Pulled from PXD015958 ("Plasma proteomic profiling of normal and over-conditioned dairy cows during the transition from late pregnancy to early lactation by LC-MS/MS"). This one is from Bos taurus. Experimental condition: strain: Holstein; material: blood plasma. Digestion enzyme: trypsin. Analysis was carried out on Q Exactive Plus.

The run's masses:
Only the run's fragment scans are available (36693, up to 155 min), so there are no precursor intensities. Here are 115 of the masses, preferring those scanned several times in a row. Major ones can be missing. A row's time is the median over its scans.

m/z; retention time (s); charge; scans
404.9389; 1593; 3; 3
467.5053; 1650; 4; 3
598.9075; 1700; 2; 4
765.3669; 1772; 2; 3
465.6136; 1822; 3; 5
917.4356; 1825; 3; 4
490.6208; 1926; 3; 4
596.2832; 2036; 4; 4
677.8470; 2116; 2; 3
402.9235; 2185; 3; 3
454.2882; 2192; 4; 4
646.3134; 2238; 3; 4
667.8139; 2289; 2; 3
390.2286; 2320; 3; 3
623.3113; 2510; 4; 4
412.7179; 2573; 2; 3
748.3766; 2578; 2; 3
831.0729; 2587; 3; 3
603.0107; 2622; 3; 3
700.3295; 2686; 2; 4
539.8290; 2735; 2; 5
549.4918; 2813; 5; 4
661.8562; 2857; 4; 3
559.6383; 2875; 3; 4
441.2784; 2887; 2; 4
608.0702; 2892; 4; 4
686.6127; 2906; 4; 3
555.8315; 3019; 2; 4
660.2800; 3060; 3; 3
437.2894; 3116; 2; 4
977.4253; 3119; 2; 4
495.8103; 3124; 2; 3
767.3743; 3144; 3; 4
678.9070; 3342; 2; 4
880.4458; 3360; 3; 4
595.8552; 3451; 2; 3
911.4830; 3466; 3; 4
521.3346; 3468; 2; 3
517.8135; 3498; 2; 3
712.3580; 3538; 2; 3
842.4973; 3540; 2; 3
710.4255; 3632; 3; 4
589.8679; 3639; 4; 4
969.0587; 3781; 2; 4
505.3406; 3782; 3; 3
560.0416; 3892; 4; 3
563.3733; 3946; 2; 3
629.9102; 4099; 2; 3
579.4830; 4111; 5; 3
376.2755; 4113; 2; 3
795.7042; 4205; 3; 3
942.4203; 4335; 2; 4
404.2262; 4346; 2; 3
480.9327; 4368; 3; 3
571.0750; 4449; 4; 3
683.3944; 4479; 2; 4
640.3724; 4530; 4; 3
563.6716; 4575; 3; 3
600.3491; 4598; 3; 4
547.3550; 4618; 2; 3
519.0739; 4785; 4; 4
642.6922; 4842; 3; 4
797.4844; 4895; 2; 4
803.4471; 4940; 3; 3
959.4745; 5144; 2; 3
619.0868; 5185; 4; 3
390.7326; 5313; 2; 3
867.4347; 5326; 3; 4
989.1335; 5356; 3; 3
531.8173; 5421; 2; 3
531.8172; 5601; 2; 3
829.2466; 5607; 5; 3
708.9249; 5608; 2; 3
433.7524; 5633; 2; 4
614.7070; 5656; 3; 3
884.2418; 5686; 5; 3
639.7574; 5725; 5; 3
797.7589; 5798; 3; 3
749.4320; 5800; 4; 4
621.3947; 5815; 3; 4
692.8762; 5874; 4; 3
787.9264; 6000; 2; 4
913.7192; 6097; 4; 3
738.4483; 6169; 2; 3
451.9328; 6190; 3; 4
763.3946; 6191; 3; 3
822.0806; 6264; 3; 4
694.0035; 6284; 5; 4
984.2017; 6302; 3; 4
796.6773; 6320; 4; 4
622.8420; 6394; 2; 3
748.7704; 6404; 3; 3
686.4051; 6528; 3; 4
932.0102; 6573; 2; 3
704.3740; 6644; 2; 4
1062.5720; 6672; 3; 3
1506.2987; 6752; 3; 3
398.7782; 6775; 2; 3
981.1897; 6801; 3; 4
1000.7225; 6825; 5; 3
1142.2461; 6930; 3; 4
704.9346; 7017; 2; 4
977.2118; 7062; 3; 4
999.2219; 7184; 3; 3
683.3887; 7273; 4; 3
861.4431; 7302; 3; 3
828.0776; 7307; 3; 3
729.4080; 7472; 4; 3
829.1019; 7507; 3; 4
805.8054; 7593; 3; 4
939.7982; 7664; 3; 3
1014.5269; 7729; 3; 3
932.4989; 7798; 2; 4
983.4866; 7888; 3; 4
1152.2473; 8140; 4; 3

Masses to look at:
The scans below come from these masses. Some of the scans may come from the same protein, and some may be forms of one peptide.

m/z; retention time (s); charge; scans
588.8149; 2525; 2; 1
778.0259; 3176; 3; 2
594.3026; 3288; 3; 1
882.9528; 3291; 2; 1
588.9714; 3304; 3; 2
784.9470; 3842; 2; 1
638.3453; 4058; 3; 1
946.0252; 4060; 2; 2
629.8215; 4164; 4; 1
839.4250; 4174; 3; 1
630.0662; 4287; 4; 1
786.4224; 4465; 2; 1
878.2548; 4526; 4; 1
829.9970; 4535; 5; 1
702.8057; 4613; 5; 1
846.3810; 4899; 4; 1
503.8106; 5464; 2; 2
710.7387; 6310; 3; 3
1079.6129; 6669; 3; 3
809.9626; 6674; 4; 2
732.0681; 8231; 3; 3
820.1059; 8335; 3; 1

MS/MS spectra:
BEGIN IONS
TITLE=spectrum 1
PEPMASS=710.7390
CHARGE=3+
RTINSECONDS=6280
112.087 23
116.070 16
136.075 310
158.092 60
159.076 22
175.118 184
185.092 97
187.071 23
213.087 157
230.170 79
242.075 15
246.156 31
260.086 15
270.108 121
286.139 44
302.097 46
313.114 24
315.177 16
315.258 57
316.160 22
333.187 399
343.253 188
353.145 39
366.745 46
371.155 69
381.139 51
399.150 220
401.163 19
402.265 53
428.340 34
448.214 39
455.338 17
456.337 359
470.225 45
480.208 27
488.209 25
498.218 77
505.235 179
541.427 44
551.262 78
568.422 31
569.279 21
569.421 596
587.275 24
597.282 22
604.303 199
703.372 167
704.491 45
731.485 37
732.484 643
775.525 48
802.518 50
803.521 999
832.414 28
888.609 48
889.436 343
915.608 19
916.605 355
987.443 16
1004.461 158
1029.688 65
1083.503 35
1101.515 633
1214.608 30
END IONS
Putative peptide: (+229.16)-LLIYAILPDGEVVGDSAR
Match confidence: 99%
Lower-ranked matches: n/a
Fragment annotation: 112.087 is Imm-R-17, 136.075 is Imm-Y, 158.092 is y1-17, 159.076 is int SA, 175.118 is y1, 185.092 is int PD-28, 187.071 is int GE, 213.087 is int PD, 230.170 is cleaved tag, 242.075 is int GDS-18, 246.156 is y2, 260.086 is int GDS, 270.108 is int PDG, 286.139 is int GEV, 302.097 is int DGE, 315.177 is y3-18, 315.258 is a1, 316.160 is y3-17, 333.187 is y3, 343.253 is b1, 399.150 is int PDGE, 401.163 is int DGEV, 428.340 is a2, 448.214 is y4, 456.337 is b2, 488.209 is y5-17, 498.218 is int PDGEV, 505.235 is y5, 541.427 is a3, 551.262 is y11^2, 569.421 is b3, 587.275 is y6-17, 604.303 is y6, 703.372 is y7, 704.491 is a4, 732.484 is b4, 775.525 is a5, 803.521 is b5, 832.414 is y8, 888.609 is a6, 889.436 is y9, 916.605 is b6, 987.443 is y10-17, 1004.461 is y10, 1029.688 is b7, 1083.503 is y11-18, 1101.515 is y11, 1214.608 is y12

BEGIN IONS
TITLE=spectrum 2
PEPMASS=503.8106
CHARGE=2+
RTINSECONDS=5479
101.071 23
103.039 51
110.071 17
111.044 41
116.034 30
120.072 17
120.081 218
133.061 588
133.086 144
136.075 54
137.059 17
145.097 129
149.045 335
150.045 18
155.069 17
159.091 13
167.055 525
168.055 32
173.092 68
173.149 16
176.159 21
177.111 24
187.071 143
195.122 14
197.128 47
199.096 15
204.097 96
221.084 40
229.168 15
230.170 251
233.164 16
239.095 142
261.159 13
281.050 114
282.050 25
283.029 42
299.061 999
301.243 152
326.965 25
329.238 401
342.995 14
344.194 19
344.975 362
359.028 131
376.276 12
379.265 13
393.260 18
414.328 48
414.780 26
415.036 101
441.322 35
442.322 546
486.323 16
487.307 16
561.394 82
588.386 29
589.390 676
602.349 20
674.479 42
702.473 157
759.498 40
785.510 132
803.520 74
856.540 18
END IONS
Putative peptide: (+229.16)-VIFITAN
Match confidence: 98%
Lower-ranked matches: n/a
Fragment annotation: 116.034 is y1-17, 120.081 is Imm-F, 133.061 is y1, 145.097 is int TA-28, 173.092 is int TA, 187.071 is y2-17, 204.097 is y2, 230.170 is cleaved tag, 233.164 is int IF-28, 261.159 is int IF, 301.243 is a1, 329.238 is b1, 414.328 is a2, 442.322 is b2, 561.394 is a3, 589.390 is b3, 674.479 is a4, 702.473 is b4, 785.510 is b5-18, 803.520 is b5, 856.540 is b6-18

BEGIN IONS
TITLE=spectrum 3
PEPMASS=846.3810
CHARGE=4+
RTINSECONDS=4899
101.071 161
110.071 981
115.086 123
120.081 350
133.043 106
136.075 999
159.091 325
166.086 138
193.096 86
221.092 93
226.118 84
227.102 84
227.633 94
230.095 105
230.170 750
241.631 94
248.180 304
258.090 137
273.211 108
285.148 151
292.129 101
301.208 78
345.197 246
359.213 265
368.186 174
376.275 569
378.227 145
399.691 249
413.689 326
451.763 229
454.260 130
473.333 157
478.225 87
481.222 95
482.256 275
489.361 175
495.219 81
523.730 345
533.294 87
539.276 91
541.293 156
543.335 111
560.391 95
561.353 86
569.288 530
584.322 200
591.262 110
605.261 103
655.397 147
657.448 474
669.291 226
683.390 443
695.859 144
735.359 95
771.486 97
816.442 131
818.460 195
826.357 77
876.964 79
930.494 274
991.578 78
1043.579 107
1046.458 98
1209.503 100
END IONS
Putative peptide: (+229.16)-DHSPC(+57.02)YGYQWLSEEHQDAYHSANLVF
Match confidence: 90%
Lower-ranked matches: n/a
Fragment annotation: 101.071 is Imm-Q, 110.071 is Imm-H, 120.081 is Imm-F, 133.043 is Imm-C(cam), 136.075 is Imm-Y, 159.091 is Imm-W, 166.086 is y1, 193.096 is int YG-28, 221.092 is int YG, 230.095 is int PC(+57.02)-28, 230.170 is cleaved tag, 241.631 is b2^2, 258.090 is int PC(+57.02), 285.148 is b3^2, 292.129 is int YQ, 345.197 is b1, 413.689 is b5^2, 454.260 is a2, 482.256 is b2, 495.219 is b6^2, 523.730 is b7^2, 541.293 is a3, 569.288 is b3, 605.261 is b8^2, 669.291 is b9^2, 1046.458 is b7, 1209.503 is b8

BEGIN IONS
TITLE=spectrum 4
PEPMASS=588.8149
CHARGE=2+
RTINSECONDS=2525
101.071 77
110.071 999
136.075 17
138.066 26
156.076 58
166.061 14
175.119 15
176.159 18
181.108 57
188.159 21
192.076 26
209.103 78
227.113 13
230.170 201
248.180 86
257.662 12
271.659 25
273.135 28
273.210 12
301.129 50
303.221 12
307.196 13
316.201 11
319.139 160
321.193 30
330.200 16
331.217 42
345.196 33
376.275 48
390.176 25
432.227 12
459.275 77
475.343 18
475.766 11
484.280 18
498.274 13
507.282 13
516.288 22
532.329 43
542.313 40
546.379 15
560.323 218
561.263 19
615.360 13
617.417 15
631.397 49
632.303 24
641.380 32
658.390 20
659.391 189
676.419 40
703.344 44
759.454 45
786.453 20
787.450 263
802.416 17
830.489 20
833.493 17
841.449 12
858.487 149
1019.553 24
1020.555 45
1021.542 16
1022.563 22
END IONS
Putative peptide: (+229.16)-TQTVQAHY
Match confidence: 99%
Lower-ranked matches: n/a
Fragment annotation: 101.071 is Imm-Q, 110.071 is Imm-H, 136.075 is Imm-Y, 181.108 is int AH-28, 209.103 is int AH, 230.170 is cleaved tag, 301.129 is y2-18, 303.221 is a1, 319.139 is y2, 331.217 is b1, 390.176 is y3, 459.275 is b2, 498.274 is b7^2, 532.329 is a3, 542.313 is b3-18, 560.323 is b3, 631.397 is a4, 641.380 is b4-18, 659.391 is b4, 759.454 is a5, 787.450 is b5, 830.489 is a6, 858.487 is b6

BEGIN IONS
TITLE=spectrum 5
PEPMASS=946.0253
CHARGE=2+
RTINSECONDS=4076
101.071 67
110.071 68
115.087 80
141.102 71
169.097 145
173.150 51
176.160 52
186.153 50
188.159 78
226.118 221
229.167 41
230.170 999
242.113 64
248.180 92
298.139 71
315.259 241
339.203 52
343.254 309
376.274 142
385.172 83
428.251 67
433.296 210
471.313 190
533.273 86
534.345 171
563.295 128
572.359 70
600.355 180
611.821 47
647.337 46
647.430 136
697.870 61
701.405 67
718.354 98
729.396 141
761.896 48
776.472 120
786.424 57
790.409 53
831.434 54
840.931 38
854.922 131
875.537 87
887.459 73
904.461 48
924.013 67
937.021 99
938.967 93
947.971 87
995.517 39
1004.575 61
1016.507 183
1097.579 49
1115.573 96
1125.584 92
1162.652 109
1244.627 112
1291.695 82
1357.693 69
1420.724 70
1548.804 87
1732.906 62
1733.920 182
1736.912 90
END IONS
Putative peptide: (+229.16)-IQEEGTEVELTGK(+229.16)
Match confidence: 99%
Lower-ranked matches: n/a
Fragment annotation: 101.071 is Imm-Q, 230.170 is cleaved tag, 315.259 is a1, 343.254 is b1, 376.274 is y1, 433.296 is y2, 471.313 is b2, 534.345 is y3, 572.359 is a3, 600.355 is b3, 647.430 is y4, 701.405 is a4, 729.396 is b4, 776.472 is y5, 786.424 is b5, 875.537 is y6, 887.459 is b6, 937.021 is prec-18^2, 1004.575 is y7, 1016.507 is b7, 1097.579 is b8-18, 1115.573 is b8, 1162.652 is y9, 1244.627 is b9, 1291.695 is y10, 1357.693 is b10, 1420.724 is y11, 1548.804 is y12

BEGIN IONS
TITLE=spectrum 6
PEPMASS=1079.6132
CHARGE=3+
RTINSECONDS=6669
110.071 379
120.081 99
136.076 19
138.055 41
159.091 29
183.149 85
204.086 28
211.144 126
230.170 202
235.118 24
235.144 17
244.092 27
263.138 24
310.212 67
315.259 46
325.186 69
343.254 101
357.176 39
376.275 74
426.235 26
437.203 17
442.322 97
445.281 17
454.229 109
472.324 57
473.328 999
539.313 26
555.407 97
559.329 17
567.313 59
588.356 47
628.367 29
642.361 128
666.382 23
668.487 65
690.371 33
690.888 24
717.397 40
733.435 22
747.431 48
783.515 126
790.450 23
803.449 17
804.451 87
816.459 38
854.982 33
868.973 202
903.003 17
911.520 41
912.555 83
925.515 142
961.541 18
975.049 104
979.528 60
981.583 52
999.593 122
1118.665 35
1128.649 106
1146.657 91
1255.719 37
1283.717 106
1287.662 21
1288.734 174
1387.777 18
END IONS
Putative peptide: (+229.16)-IVLLDESFHPLNELVPLVYVEDPK(+229.16)
Match confidence: 99%
Lower-ranked matches: n/a
Fragment annotation: 110.071 is Imm-H, 120.081 is Imm-F, 136.076 is Imm-Y, 183.149 is int PL-28, 211.144 is int PL, 230.170 is cleaved tag, 235.118 is int HP, 235.144 is int VY-28, 244.092 is int NE, 263.138 is int VY, 310.212 is int LVP, 315.259 is a1, 325.186 is int PLN, 343.254 is b1, 357.176 is int LNE, 376.275 is y1, 442.322 is b2, 454.229 is int PLNE, 473.328 is y2, 555.407 is b3, 567.313 is int PLNEL, 588.356 is y3, 642.361 is b9^2, 666.382 is int PLNELV, 668.487 is b4, 690.888 is b10^2, 717.397 is y4, 747.431 is b11^2, 783.515 is b5, 804.451 is b12^2, 816.459 is y5, 868.973 is b13^2, 912.555 is b6, 925.515 is b14^2, 975.049 is b15^2, 979.528 is y6, 981.583 is b7-18, 999.593 is b7, 1118.665 is a8, 1128.649 is b8-18, 1146.657 is b8, 1255.719 is a9, 1283.717 is b9, 1288.734 is y9

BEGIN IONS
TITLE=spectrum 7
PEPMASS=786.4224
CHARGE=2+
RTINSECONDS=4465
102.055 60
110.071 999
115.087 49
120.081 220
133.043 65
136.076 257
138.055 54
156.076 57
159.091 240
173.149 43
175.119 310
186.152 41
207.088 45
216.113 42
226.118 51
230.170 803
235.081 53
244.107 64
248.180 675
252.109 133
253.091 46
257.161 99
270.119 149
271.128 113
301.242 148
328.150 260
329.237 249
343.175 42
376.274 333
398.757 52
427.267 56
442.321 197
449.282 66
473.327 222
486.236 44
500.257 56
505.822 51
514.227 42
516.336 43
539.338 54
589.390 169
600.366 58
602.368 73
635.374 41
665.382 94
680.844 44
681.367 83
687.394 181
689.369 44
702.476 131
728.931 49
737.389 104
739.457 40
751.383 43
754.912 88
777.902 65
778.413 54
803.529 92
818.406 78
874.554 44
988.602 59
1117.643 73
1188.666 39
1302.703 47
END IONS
Against scan 2, this peptide measures about 565.22 Da heavier. Shared peaks include scan 2's b1, b2, b3, b4 and b5.
Putative peptide: (+229.16)-VIFITANEANHN
Match confidence: 99%
Lower-ranked matches: n/a
Fragment annotation: 102.055 is Imm-E, 110.071 is Imm-H, 120.081 is Imm-F, 230.170 is cleaved tag, 252.109 is y2-18, 253.091 is y2-17, 270.119 is y2, 301.242 is a1, 329.237 is b1, 442.321 is b2, 589.390 is b3, 702.476 is b4, 777.902 is prec-17^2, 803.529 is b5, 874.554 is b6, 988.602 is b7, 1117.643 is b8, 1188.666 is b9, 1302.703 is b10

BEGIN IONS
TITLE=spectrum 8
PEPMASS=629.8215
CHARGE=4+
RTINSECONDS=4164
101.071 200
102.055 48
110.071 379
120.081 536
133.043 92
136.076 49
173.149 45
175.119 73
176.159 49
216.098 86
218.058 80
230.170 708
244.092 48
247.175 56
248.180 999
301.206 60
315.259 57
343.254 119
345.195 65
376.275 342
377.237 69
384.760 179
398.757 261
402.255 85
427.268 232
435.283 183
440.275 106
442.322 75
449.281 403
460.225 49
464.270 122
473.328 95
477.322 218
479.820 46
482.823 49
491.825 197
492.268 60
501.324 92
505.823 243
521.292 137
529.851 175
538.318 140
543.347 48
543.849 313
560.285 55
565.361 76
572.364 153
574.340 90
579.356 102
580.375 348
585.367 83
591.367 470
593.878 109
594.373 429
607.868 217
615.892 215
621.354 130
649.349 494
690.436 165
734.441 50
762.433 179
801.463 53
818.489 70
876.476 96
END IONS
Putative peptide: (+229.16)-FSGQLNNEGC(+57.02)FSQQVNTK(+229.16)
Match confidence: 99%
Lower-ranked matches: n/a
Fragment annotation: 101.071 is Imm-Q, 102.055 is Imm-E, 120.081 is Imm-F, 133.043 is Imm-C(cam), 230.170 is cleaved tag, 376.275 is y1, 377.237 is b1, 464.270 is b2, 477.322 is y2, 521.292 is b3, 574.340 is y3-17, 591.367 is y3, 621.354 is a4, 649.349 is b4, 690.436 is y4, 734.441 is a5, 762.433 is b5, 801.463 is y5-17, 818.489 is y5, 876.476 is b6

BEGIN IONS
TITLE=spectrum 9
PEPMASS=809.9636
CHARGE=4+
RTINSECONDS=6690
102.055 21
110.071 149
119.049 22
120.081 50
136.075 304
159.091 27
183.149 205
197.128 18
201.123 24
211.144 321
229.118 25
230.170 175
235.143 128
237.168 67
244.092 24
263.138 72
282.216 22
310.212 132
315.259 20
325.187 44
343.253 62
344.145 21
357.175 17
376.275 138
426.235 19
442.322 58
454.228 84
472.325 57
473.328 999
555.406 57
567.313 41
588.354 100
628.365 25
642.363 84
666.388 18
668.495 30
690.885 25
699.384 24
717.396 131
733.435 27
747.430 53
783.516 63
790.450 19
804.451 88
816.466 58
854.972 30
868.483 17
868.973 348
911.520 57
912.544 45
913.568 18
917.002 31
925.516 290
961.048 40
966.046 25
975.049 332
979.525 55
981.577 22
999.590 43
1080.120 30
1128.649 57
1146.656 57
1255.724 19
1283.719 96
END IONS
The same neutral mass as scan 6, in a different charge state and at about the same time. Shared peaks include that scan's b14^2, b15^2, y1, y2, y3, y4, y5 and y6.
Putative peptide: (+229.16)-IVLLDESFHPLNELVPLVYVEDPK(+229.16)
Match confidence: 99%
Lower-ranked matches: n/a
Fragment annotation: 102.055 is Imm-E, 110.071 is Imm-H, 120.081 is Imm-F, 136.075 is Imm-Y, 183.149 is int PL-28, 197.128 is int VP, 201.123 is int LD-28, 211.144 is int PL, 229.118 is int LD, 230.170 is cleaved tag, 235.143 is int VY-28, 237.168 is y2^2, 244.092 is int NE, 263.138 is int VY, 310.212 is int LVP, 315.259 is a1, 325.187 is int PLN, 343.253 is b1, 344.145 is int VED, 357.175 is int LNE, 376.275 is y1, 442.322 is b2, 454.228 is int PLNE, 473.328 is y2, 555.406 is b3, 567.313 is int PLNEL, 588.354 is y3, 642.363 is b9^2, 668.495 is b4, 690.885 is b10^2, 699.384 is y4-18, 717.396 is y4, 747.430 is b11^2, 783.516 is b5, 804.451 is b12^2, 816.466 is y5, 868.973 is b13^2, 917.002 is b14-17^2, 925.516 is b14^2, 966.046 is b15-18^2, 975.049 is b15^2, 979.525 is y6, 981.577 is b7-18, 999.590 is b7, 1080.120 is b17^2, 1128.649 is b8-18, 1146.656 is b8, 1255.724 is a9, 1283.719 is b9

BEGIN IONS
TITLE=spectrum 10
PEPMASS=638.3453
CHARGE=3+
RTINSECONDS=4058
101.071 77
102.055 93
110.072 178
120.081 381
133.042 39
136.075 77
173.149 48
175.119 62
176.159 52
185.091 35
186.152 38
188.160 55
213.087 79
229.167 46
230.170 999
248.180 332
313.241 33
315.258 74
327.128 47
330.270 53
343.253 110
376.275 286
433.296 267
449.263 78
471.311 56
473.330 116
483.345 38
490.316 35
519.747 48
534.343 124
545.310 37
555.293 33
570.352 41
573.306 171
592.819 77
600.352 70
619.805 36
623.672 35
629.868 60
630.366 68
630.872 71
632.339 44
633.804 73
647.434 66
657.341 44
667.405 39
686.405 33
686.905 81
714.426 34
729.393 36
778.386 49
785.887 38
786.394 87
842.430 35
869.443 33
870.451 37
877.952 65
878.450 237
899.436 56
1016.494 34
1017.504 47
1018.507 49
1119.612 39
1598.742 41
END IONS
Relative to scan 5, this peptide measures about 21.98 Da heavier. Recurring here: that scan's b1, b2, b3, b4, y1, y2, y3 and y4.
Putative peptide: (+229.16)-IQEEGTEVELTGK(+229.16) with a sodium ion in place of a proton (+21.982 Da); the site is not settled
Match confidence: 90%
Lower-ranked matches: n/a
Fragment annotation: 101.071 is Imm-Q, 102.055 is Imm-E, 230.170 is cleaved tag, 315.258 is a1, 343.253 is b1, 376.275 is y1, 433.296 is y2, 449.263 is y6^2, 471.311 is b2, 534.343 is y3, 592.819 is y9^2, 600.352 is b3, 632.339 is prec-18^3, 647.434 is y4, 657.341 is y10^2, 729.393 is b4, 785.887 is y12^2

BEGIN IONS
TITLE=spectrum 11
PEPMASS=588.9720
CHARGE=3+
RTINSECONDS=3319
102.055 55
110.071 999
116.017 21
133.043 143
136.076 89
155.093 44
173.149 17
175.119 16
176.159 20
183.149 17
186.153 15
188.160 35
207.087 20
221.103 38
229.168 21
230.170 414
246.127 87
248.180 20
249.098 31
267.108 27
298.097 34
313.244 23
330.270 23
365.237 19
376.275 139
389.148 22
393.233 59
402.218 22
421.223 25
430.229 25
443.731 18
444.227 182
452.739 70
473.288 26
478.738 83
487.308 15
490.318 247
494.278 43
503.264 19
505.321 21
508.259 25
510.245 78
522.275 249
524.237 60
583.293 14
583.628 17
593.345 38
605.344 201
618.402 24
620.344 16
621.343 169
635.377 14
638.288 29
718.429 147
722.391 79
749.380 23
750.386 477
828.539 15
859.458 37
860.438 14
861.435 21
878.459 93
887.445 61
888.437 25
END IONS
Putative peptide: (+229.16)-YEVEHC(+57.02)LDNK(+229.16)
Match confidence: 99%
Lower-ranked matches: n/a
Fragment annotation: 102.055 is Imm-E, 110.071 is Imm-H, 133.043 is Imm-C(cam), 136.076 is Imm-Y, 230.170 is cleaved tag, 249.098 is int EH-18, 267.108 is int EH, 298.097 is int HC(+57.02), 365.237 is a1, 376.275 is y1, 389.148 is int C(+57.02)LD, 393.233 is b1, 444.227 is b5^2, 473.288 is y2-17, 490.318 is y2, 494.278 is a2, 508.259 is y6^2, 522.275 is b2, 524.237 is b6^2, 583.293 is prec-17^3, 583.628 is prec-17^3 iso1, 593.345 is a3, 605.344 is y3, 621.343 is b3, 718.429 is y4, 722.391 is a4, 750.386 is b4, 861.435 is y5-17, 878.459 is y5, 887.445 is b5

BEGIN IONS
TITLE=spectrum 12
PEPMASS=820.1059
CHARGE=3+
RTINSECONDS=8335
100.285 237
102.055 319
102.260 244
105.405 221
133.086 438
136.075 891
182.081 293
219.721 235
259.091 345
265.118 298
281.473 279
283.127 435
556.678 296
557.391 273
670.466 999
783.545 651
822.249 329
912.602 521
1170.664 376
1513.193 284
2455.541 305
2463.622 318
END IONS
Putative peptide: (+229.16)-IITILEEEVQVSVC(+57.02)GLYTY
Match confidence: 90%
Lower-ranked matches: n/a
Fragment annotation: 102.055 is Imm-E, 136.075 is Imm-Y, 182.081 is y1, 259.091 is int EE, 265.118 is y2-18, 283.127 is y2, 557.391 is b3, 670.466 is b4, 783.545 is b5, 912.602 is b6, 1170.664 is b8

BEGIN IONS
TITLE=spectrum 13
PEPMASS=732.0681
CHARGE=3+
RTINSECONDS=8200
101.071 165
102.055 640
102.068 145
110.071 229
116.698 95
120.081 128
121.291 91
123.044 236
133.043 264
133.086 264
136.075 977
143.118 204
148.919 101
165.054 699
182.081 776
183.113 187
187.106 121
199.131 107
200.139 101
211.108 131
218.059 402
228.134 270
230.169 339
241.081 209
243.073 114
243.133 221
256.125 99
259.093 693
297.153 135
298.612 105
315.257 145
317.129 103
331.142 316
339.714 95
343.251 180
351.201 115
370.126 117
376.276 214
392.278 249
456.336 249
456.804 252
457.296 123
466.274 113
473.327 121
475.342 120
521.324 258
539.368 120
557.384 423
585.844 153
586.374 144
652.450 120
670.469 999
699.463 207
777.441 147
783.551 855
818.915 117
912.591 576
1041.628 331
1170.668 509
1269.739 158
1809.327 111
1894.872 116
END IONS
Compared with scan 12, the neutral mass is about 264.11 Da lighter. Shared peaks include scan 12's b3, b4, b5, b6, b8 and y1.
Putative peptide: (+229.16)-IITILEEEVQVSVC(+57.02)GLY
Match confidence: 99%
Lower-ranked matches: n/a
Fragment annotation: 101.071 is Imm-Q, 102.055 is Imm-E, 133.043 is Imm-C(cam), 136.075 is Imm-Y, 182.081 is y1, 230.169 is cleaved tag, 315.257 is a1, 317.129 is int VC(+57.02)G, 331.142 is int C(+57.02)GL, 343.251 is b1, 456.336 is b2, 539.368 is b3-18, 557.384 is b3, 652.450 is b4-18, 670.469 is b4, 783.551 is b5, 912.591 is b6, 1041.628 is b7, 1170.668 is b8, 1269.739 is b9

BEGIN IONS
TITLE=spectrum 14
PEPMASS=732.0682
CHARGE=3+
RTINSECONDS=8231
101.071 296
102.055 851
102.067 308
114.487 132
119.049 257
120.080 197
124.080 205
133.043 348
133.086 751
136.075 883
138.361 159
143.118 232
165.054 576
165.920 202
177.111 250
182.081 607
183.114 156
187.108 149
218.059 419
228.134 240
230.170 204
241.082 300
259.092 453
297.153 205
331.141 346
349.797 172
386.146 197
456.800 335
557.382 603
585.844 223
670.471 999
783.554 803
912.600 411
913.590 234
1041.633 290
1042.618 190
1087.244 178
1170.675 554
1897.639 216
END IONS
Same precursor as scan 13. Recurring here: scan 13's b3, b4, b5, b6, b7, b8 and y1.
Putative peptide: (+229.16)-IITILEEEVQVSVC(+57.02)GLY
Match confidence: 90%
Lower-ranked matches: n/a
Fragment annotation: 101.071 is Imm-Q, 102.055 is Imm-E, 133.043 is Imm-C(cam), 136.075 is Imm-Y, 182.081 is y1, 230.170 is cleaved tag, 331.141 is int C(+57.02)GL, 557.382 is b3, 670.471 is b4, 783.554 is b5, 912.600 is b6, 1041.633 is b7, 1170.675 is b8

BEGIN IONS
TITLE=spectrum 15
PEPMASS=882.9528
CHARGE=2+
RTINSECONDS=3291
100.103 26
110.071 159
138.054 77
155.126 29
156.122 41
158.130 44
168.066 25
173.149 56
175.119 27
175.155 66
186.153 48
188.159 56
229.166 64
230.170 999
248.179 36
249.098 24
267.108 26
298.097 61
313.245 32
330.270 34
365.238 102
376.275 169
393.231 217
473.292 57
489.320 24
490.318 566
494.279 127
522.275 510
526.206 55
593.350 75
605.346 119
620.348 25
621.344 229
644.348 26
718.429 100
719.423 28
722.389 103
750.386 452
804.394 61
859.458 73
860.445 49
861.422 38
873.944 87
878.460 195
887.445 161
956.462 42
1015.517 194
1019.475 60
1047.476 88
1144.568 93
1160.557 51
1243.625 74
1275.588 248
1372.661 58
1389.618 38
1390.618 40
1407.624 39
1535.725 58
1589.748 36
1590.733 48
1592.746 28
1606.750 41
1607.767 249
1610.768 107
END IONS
Same neutral mass as scan 11, in a different charge state and at about the same time. Shared peaks include that scan's b3, b4, b5, y1, y2, y3, y4 and y5.
Putative peptide: (+229.16)-YEVEHC(+57.02)LDNK(+229.16)
Match confidence: 99%
Lower-ranked matches: n/a
Fragment annotation: 110.071 is Imm-H, 230.170 is cleaved tag, 249.098 is int EH-18, 267.108 is int EH, 298.097 is int HC(+57.02), 365.238 is a1, 376.275 is y1, 393.231 is b1, 473.292 is y2-17, 490.318 is y2, 494.279 is a2, 522.275 is b2, 526.206 is int VEHC(+57.02), 593.350 is a3, 605.346 is y3, 621.344 is b3, 718.429 is y4, 722.389 is a4, 750.386 is b4, 860.445 is y5-18, 873.944 is prec-18^2, 878.460 is y5, 887.445 is b5, 1015.517 is y6, 1019.475 is a6, 1047.476 is b6, 1144.568 is y7, 1160.557 is b7, 1243.625 is y8, 1275.588 is b8, 1372.661 is y9, 1389.618 is b9, 1390.618 is b9 iso1

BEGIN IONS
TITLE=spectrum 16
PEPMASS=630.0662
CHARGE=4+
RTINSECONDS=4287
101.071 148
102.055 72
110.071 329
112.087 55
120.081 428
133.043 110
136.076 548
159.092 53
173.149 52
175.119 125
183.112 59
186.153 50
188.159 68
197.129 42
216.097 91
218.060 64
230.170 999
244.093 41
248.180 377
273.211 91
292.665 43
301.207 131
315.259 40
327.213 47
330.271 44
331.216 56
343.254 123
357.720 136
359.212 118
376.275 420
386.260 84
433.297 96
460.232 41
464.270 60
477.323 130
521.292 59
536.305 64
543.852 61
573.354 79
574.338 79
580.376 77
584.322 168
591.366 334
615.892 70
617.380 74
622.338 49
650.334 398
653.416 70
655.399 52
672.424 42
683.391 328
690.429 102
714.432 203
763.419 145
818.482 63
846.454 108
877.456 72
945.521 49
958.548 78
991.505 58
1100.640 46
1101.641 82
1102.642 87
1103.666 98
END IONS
Putative peptide: (+229.16)-FSGELNNEGC(+57.02)FSQQVNTK(+229.16)
Match confidence: 99%
Lower-ranked matches: n/a
Fragment annotation: 101.071 is Imm-Q, 102.055 is Imm-E, 120.081 is Imm-F, 133.043 is Imm-C(cam), 230.170 is cleaved tag, 376.275 is y1, 464.270 is b2, 477.323 is y2, 521.292 is b3, 573.354 is y3-18, 574.338 is y3-17, 591.366 is y3, 622.338 is a4, 650.334 is b4, 672.424 is y4-18, 690.429 is y4, 763.419 is b5, 877.456 is b6, 991.505 is b7

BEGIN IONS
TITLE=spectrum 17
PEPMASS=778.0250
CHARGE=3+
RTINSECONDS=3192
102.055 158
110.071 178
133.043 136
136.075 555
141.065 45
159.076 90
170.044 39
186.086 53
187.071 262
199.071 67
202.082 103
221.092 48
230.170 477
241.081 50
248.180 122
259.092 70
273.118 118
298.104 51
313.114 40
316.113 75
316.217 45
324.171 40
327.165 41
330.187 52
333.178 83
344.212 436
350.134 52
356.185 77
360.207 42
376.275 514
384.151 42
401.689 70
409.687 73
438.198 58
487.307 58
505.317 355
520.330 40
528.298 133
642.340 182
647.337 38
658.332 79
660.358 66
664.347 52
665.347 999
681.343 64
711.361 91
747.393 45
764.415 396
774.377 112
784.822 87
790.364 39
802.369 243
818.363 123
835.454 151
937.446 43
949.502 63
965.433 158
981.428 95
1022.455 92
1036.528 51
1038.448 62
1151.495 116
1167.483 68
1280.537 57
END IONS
Putative peptide: unidentified

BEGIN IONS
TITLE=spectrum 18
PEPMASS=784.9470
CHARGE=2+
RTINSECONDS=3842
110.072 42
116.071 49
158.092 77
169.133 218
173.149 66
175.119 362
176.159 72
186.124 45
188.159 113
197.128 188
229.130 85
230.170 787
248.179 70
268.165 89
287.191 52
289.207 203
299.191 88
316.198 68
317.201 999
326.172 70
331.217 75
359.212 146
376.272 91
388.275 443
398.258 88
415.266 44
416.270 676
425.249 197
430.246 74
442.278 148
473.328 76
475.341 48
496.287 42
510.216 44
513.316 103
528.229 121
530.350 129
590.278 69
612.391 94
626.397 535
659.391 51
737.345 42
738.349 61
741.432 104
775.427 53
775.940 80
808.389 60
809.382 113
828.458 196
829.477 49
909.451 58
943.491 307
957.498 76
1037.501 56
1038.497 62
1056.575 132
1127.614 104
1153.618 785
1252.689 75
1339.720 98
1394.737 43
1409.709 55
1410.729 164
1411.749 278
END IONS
Putative peptide: (+229.16)-SVPVESDIAPVAR
Match confidence: 99%
Lower-ranked matches: n/a
Fragment annotation: 158.092 is y1-17, 169.133 is int VP-28, 175.119 is y1, 197.128 is int VP, 229.130 is y2-17, 230.170 is cleaved tag, 268.165 is int APV, 289.207 is a1, 317.201 is b1, 326.172 is int PVE, 388.275 is a2, 398.258 is b2-18, 416.270 is b2, 425.249 is y4-17, 442.278 is y4, 496.287 is y5-17, 528.229 is int PVESD, 612.391 is b4, 626.397 is y6, 741.432 is b5, 775.940 is prec-18^2, 828.458 is b6, 943.491 is b7, 957.498 is y9, 1056.575 is b8, 1127.614 is b9, 1153.618 is y11, 1252.689 is y12

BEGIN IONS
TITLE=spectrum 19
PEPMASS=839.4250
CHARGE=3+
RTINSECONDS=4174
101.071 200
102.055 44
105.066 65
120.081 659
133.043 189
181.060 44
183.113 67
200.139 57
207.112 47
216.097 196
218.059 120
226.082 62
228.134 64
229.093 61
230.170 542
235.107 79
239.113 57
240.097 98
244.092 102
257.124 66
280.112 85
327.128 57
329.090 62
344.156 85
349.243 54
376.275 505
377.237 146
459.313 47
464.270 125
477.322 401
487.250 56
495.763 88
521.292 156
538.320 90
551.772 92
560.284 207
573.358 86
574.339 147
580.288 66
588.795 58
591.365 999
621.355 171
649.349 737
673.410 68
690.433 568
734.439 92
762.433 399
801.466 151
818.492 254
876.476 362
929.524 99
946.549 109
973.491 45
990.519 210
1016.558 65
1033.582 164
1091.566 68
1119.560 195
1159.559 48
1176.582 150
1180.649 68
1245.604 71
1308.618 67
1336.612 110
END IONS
The same neutral mass as scan 8, in a different charge state and at about the same time. Recurring here: scan 8's b4, b5, b6, y1, y2, y3, y4 and y5.
Putative peptide: (+229.16)-FSGQLNNEGC(+57.02)FSQQVNTK(+229.16)
Match confidence: 99%
Lower-ranked matches: n/a
Fragment annotation: 101.071 is Imm-Q, 102.055 is Imm-E, 120.081 is Imm-F, 133.043 is Imm-C(cam), 200.139 is int LN-28, 207.112 is int FS-28, 216.097 is int SQ, 218.059 is int GC(+57.02), 226.082 is int NE-18, 228.134 is int LN, 229.093 is int NN, 230.170 is cleaved tag, 235.107 is int FS, 244.092 is int NE, 257.124 is int QQ, 344.156 is int SQQ, 349.243 is a1, 376.275 is y1, 377.237 is b1, 459.313 is y2-18, 464.270 is b2, 477.322 is y2, 521.292 is b3, 573.358 is y3-18, 574.339 is y3-17, 591.365 is y3, 621.355 is a4, 649.349 is b4, 673.410 is y4-17, 690.433 is y4, 734.439 is a5, 762.433 is b5, 801.466 is y5-17, 818.492 is y5, 876.476 is b6, 929.524 is y6-17, 946.549 is y6, 973.491 is b7-17, 990.519 is b7, 1016.558 is y7-17, 1033.582 is y7, 1091.566 is a8, 1119.560 is b8, 1159.559 is b9-17, 1176.582 is b9, 1180.649 is y8, 1308.618 is a10, 1336.612 is b10

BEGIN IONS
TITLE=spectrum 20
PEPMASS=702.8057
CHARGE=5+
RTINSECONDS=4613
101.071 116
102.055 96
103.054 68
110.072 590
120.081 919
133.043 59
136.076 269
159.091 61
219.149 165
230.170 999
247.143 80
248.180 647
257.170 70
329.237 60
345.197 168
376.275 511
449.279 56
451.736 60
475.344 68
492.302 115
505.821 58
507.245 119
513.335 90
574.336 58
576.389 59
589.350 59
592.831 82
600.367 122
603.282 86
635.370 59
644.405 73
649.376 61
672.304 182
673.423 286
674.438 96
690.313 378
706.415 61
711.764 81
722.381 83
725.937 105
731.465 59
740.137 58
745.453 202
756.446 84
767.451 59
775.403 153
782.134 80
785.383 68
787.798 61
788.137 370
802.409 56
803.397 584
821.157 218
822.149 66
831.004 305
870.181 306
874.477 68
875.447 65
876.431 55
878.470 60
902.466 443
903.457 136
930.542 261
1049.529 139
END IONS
Putative peptide: (+229.16)-N(+0.98)EESLVFVQTDK(+229.16)PIYK(+229.16)PEQTVK(+229.16)
Match confidence: 99%
Lower-ranked matches: n/a
Fragment annotation: 101.071 is Imm-Q, 102.055 is Imm-E, 120.081 is Imm-F, 136.076 is Imm-Y, 219.149 is int VF-28, 230.170 is cleaved tag, 247.143 is int VF, 345.197 is b1, 376.275 is y1, 475.344 is y2, 574.336 is int TDK(+229.16), 576.389 is y3, 603.282 is b3, 644.405 is y7^2, 672.304 is b4-18, 673.423 is y11^3, 690.313 is b4, 711.764 is y12^3, 725.937 is y8^2, 731.465 is int K(+229.16)PIY, 745.453 is y13^3, 775.403 is a5, 785.383 is b5-18, 788.137 is y14^3, 803.397 is b5, 821.157 is y15^3, 831.004 is y10^2, 870.181 is y16^3, 902.466 is b6, 930.542 is y6, 1049.529 is b7

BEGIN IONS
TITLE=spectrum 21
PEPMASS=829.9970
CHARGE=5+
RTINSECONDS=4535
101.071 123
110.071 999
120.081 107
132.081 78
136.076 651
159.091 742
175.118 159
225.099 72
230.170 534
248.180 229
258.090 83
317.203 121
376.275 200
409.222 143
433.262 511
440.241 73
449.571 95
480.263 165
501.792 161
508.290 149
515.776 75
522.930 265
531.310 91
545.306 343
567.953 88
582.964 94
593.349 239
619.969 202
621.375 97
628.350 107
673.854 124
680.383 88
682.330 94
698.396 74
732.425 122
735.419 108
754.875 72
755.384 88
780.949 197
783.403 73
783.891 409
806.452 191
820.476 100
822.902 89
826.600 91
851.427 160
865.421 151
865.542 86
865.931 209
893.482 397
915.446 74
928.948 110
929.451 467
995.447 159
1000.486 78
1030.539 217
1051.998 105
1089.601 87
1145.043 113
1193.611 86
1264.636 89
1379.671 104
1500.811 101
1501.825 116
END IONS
Putative peptide: (+229.16)-YK(+229.16)DHSPC(+57.02)YGYQWLSEEHQDAYHSANLVFSR
Match confidence: 99%
Lower-ranked matches: n/a
Fragment annotation: 101.071 is Imm-Q, 110.071 is Imm-H, 120.081 is Imm-F, 136.076 is Imm-Y, 159.091 is Imm-W, 175.118 is y1, 225.099 is int HS, 230.170 is cleaved tag, 258.090 is int PC(+57.02), 409.222 is y3, 433.262 is b3^2, 449.571 is b7^3, 501.792 is b4^2, 508.290 is y4, 515.776 is y9^2, 522.930 is b9^3, 545.306 is b5^2, 619.969 is b11^3, 621.375 is y5, 673.854 is b7^2, 735.419 is y6, 755.384 is b8^2, 783.891 is b9^2, 806.452 is y7, 822.902 is y14^2, 826.600 is prec-17^5, 865.421 is b10^2, 893.482 is y8, 929.451 is b11^2, 995.447 is y17^2, 1030.539 is y9, 1051.998 is y18^2, 1089.601 is b5, 1145.043 is y19^2, 1193.611 is y10, 1264.636 is y11, 1379.671 is y12

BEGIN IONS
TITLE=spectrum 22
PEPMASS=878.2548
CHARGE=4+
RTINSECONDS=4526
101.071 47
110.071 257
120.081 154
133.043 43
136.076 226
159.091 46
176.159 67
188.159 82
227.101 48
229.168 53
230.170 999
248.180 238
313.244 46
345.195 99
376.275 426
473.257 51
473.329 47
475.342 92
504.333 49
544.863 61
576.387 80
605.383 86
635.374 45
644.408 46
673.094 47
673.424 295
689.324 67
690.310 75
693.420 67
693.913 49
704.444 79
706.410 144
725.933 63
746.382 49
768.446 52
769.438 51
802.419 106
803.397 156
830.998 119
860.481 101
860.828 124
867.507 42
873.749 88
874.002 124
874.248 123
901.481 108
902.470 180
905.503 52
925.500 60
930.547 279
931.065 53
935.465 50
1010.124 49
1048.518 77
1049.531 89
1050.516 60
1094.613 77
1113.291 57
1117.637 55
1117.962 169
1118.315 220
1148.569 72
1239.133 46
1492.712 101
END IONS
The same neutral mass as scan 20, at another charge. The peaks in common include that scan's y1, y2, y3, y6, y7^2, y8^2, y10^2 and y11^3.
Putative peptide: (+229.16)-N(+0.98)EESLVFVQTDK(+229.16)PIYK(+229.16)PEQTVK(+229.16)
Match confidence: 98%
Lower-ranked matches: n/a
Fragment annotation: 101.071 is Imm-Q, 120.081 is Imm-F, 136.076 is Imm-Y, 227.101 is int PE, 230.170 is cleaved tag, 345.195 is b1, 376.275 is y1, 475.342 is y2, 576.387 is y3, 644.408 is y7^2, 673.424 is y11^3, 690.310 is b4, 704.444 is y4, 725.933 is y8^2, 803.397 is b5, 830.998 is y10^2, 860.828 is b16^3, 873.749 is prec-18^4, 874.002 is prec-17^4, 874.248 is prec-17^4 iso1, 902.470 is b6, 925.500 is b12^2, 930.547 is y6, 1049.531 is b7, 1492.712 is b11

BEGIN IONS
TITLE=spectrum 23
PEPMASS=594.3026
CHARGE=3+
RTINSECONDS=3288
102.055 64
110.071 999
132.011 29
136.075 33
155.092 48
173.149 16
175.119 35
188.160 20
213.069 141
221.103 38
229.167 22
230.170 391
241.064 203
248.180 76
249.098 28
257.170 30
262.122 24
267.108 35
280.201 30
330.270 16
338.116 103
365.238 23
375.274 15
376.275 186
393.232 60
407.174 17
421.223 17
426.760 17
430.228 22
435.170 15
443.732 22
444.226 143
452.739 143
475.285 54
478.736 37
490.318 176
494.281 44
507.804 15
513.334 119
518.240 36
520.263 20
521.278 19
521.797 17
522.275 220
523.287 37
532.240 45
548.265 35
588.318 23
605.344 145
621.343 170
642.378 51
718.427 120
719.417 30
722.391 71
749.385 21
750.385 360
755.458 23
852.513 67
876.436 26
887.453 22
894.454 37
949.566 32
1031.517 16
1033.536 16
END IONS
Compared with scan 11, the neutral mass is about 15.99 Da heavier. Recurring here: scan 11's b1, b2, b3, b4, y1, y2, y3 and y4. Moved by the same mass, divided by the ion's charge: scan 11's b6^2 to 532.240.
Putative peptide: (+229.16)-YEVEH(+15.99)C(+57.02)LDNK(+229.16)
Match confidence: 70%
Lower-ranked matches: n/a
Fragment annotation: 102.055 is Imm-E, 110.071 is Imm-H, 136.075 is Imm-Y, 230.170 is cleaved tag, 365.238 is a1, 376.275 is y1, 393.232 is b1, 490.318 is y2, 494.281 is a2, 522.275 is b2, 532.240 is b6^2, 588.318 is y3-17, 605.344 is y3, 621.343 is b3, 718.427 is y4, 722.391 is a4, 750.385 is b4, 1031.517 is y6

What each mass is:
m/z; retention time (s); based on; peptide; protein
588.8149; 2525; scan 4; (+229.16)-TQTVQAHY; A2M
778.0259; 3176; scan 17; unlabelled; -
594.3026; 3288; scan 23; (+229.16)-YEVEH(+15.99)C(+57.02)LDNK(+229.16) (uncertain); a variant or close relative of A2M, if the peptide is right
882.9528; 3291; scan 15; (+229.16)-YEVEHC(+57.02)LDNK(+229.16); a variant or close relative of A2M
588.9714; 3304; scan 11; (+229.16)-YEVEHC(+57.02)LDNK(+229.16); a variant or close relative of A2M
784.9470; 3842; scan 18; (+229.16)-SVPVESDIAPVAR; A2M
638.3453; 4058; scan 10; (+229.16)-IQEEGTEVELTGK(+229.16) with a sodium ion in place of a proton (+21.982 Da); the site is not settled; A2M
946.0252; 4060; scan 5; (+229.16)-IQEEGTEVELTGK(+229.16); A2M
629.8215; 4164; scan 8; (+229.16)-FSGQLNNEGC(+57.02)FSQQVNTK(+229.16); a variant or close relative of A2M
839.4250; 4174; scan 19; (+229.16)-FSGQLNNEGC(+57.02)FSQQVNTK(+229.16); a variant or close relative of A2M
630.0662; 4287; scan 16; (+229.16)-FSGELNNEGC(+57.02)FSQQVNTK(+229.16); A2M
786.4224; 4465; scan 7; (+229.16)-VIFITANEANHN; A2M
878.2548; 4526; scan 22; (+229.16)-N(+0.98)EESLVFVQTDK(+229.16)PIYK(+229.16)PEQTVK(+229.16); A2M
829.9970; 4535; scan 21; (+229.16)-YK(+229.16)DHSPC(+57.02)YGYQWLSEEHQDAYHSANLVFSR; A2M
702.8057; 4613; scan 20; (+229.16)-N(+0.98)EESLVFVQTDK(+229.16)PIYK(+229.16)PEQTVK(+229.16); A2M
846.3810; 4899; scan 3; (+229.16)-DHSPC(+57.02)YGYQWLSEEHQDAYHSANLVF; A2M
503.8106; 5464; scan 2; (+229.16)-VIFITAN; A2M
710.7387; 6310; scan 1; (+229.16)-LLIYAILPDGEVVGDSAR; A2M
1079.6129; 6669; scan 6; (+229.16)-IVLLDESFHPLNELVPLVYVEDPK(+229.16); A2M
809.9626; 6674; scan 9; (+229.16)-IVLLDESFHPLNELVPLVYVEDPK(+229.16); A2M
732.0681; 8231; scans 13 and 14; (+229.16)-IITILEEEVQVSVC(+57.02)GLY; A2M
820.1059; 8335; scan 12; (+229.16)-IITILEEEVQVSVC(+57.02)GLYTY; A2M

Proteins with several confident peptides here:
- Scans 1, 2, 3, 4, 5, 6, 7, 8, 9, 10, 11, 12, 13, 14, 15, 16, 18, 19, 20, 21 and 22: 15 peptides of Alpha-2-macroglobulin (A2M, Q7SIH1) or of its close relatives. Scan 23 may belong here too.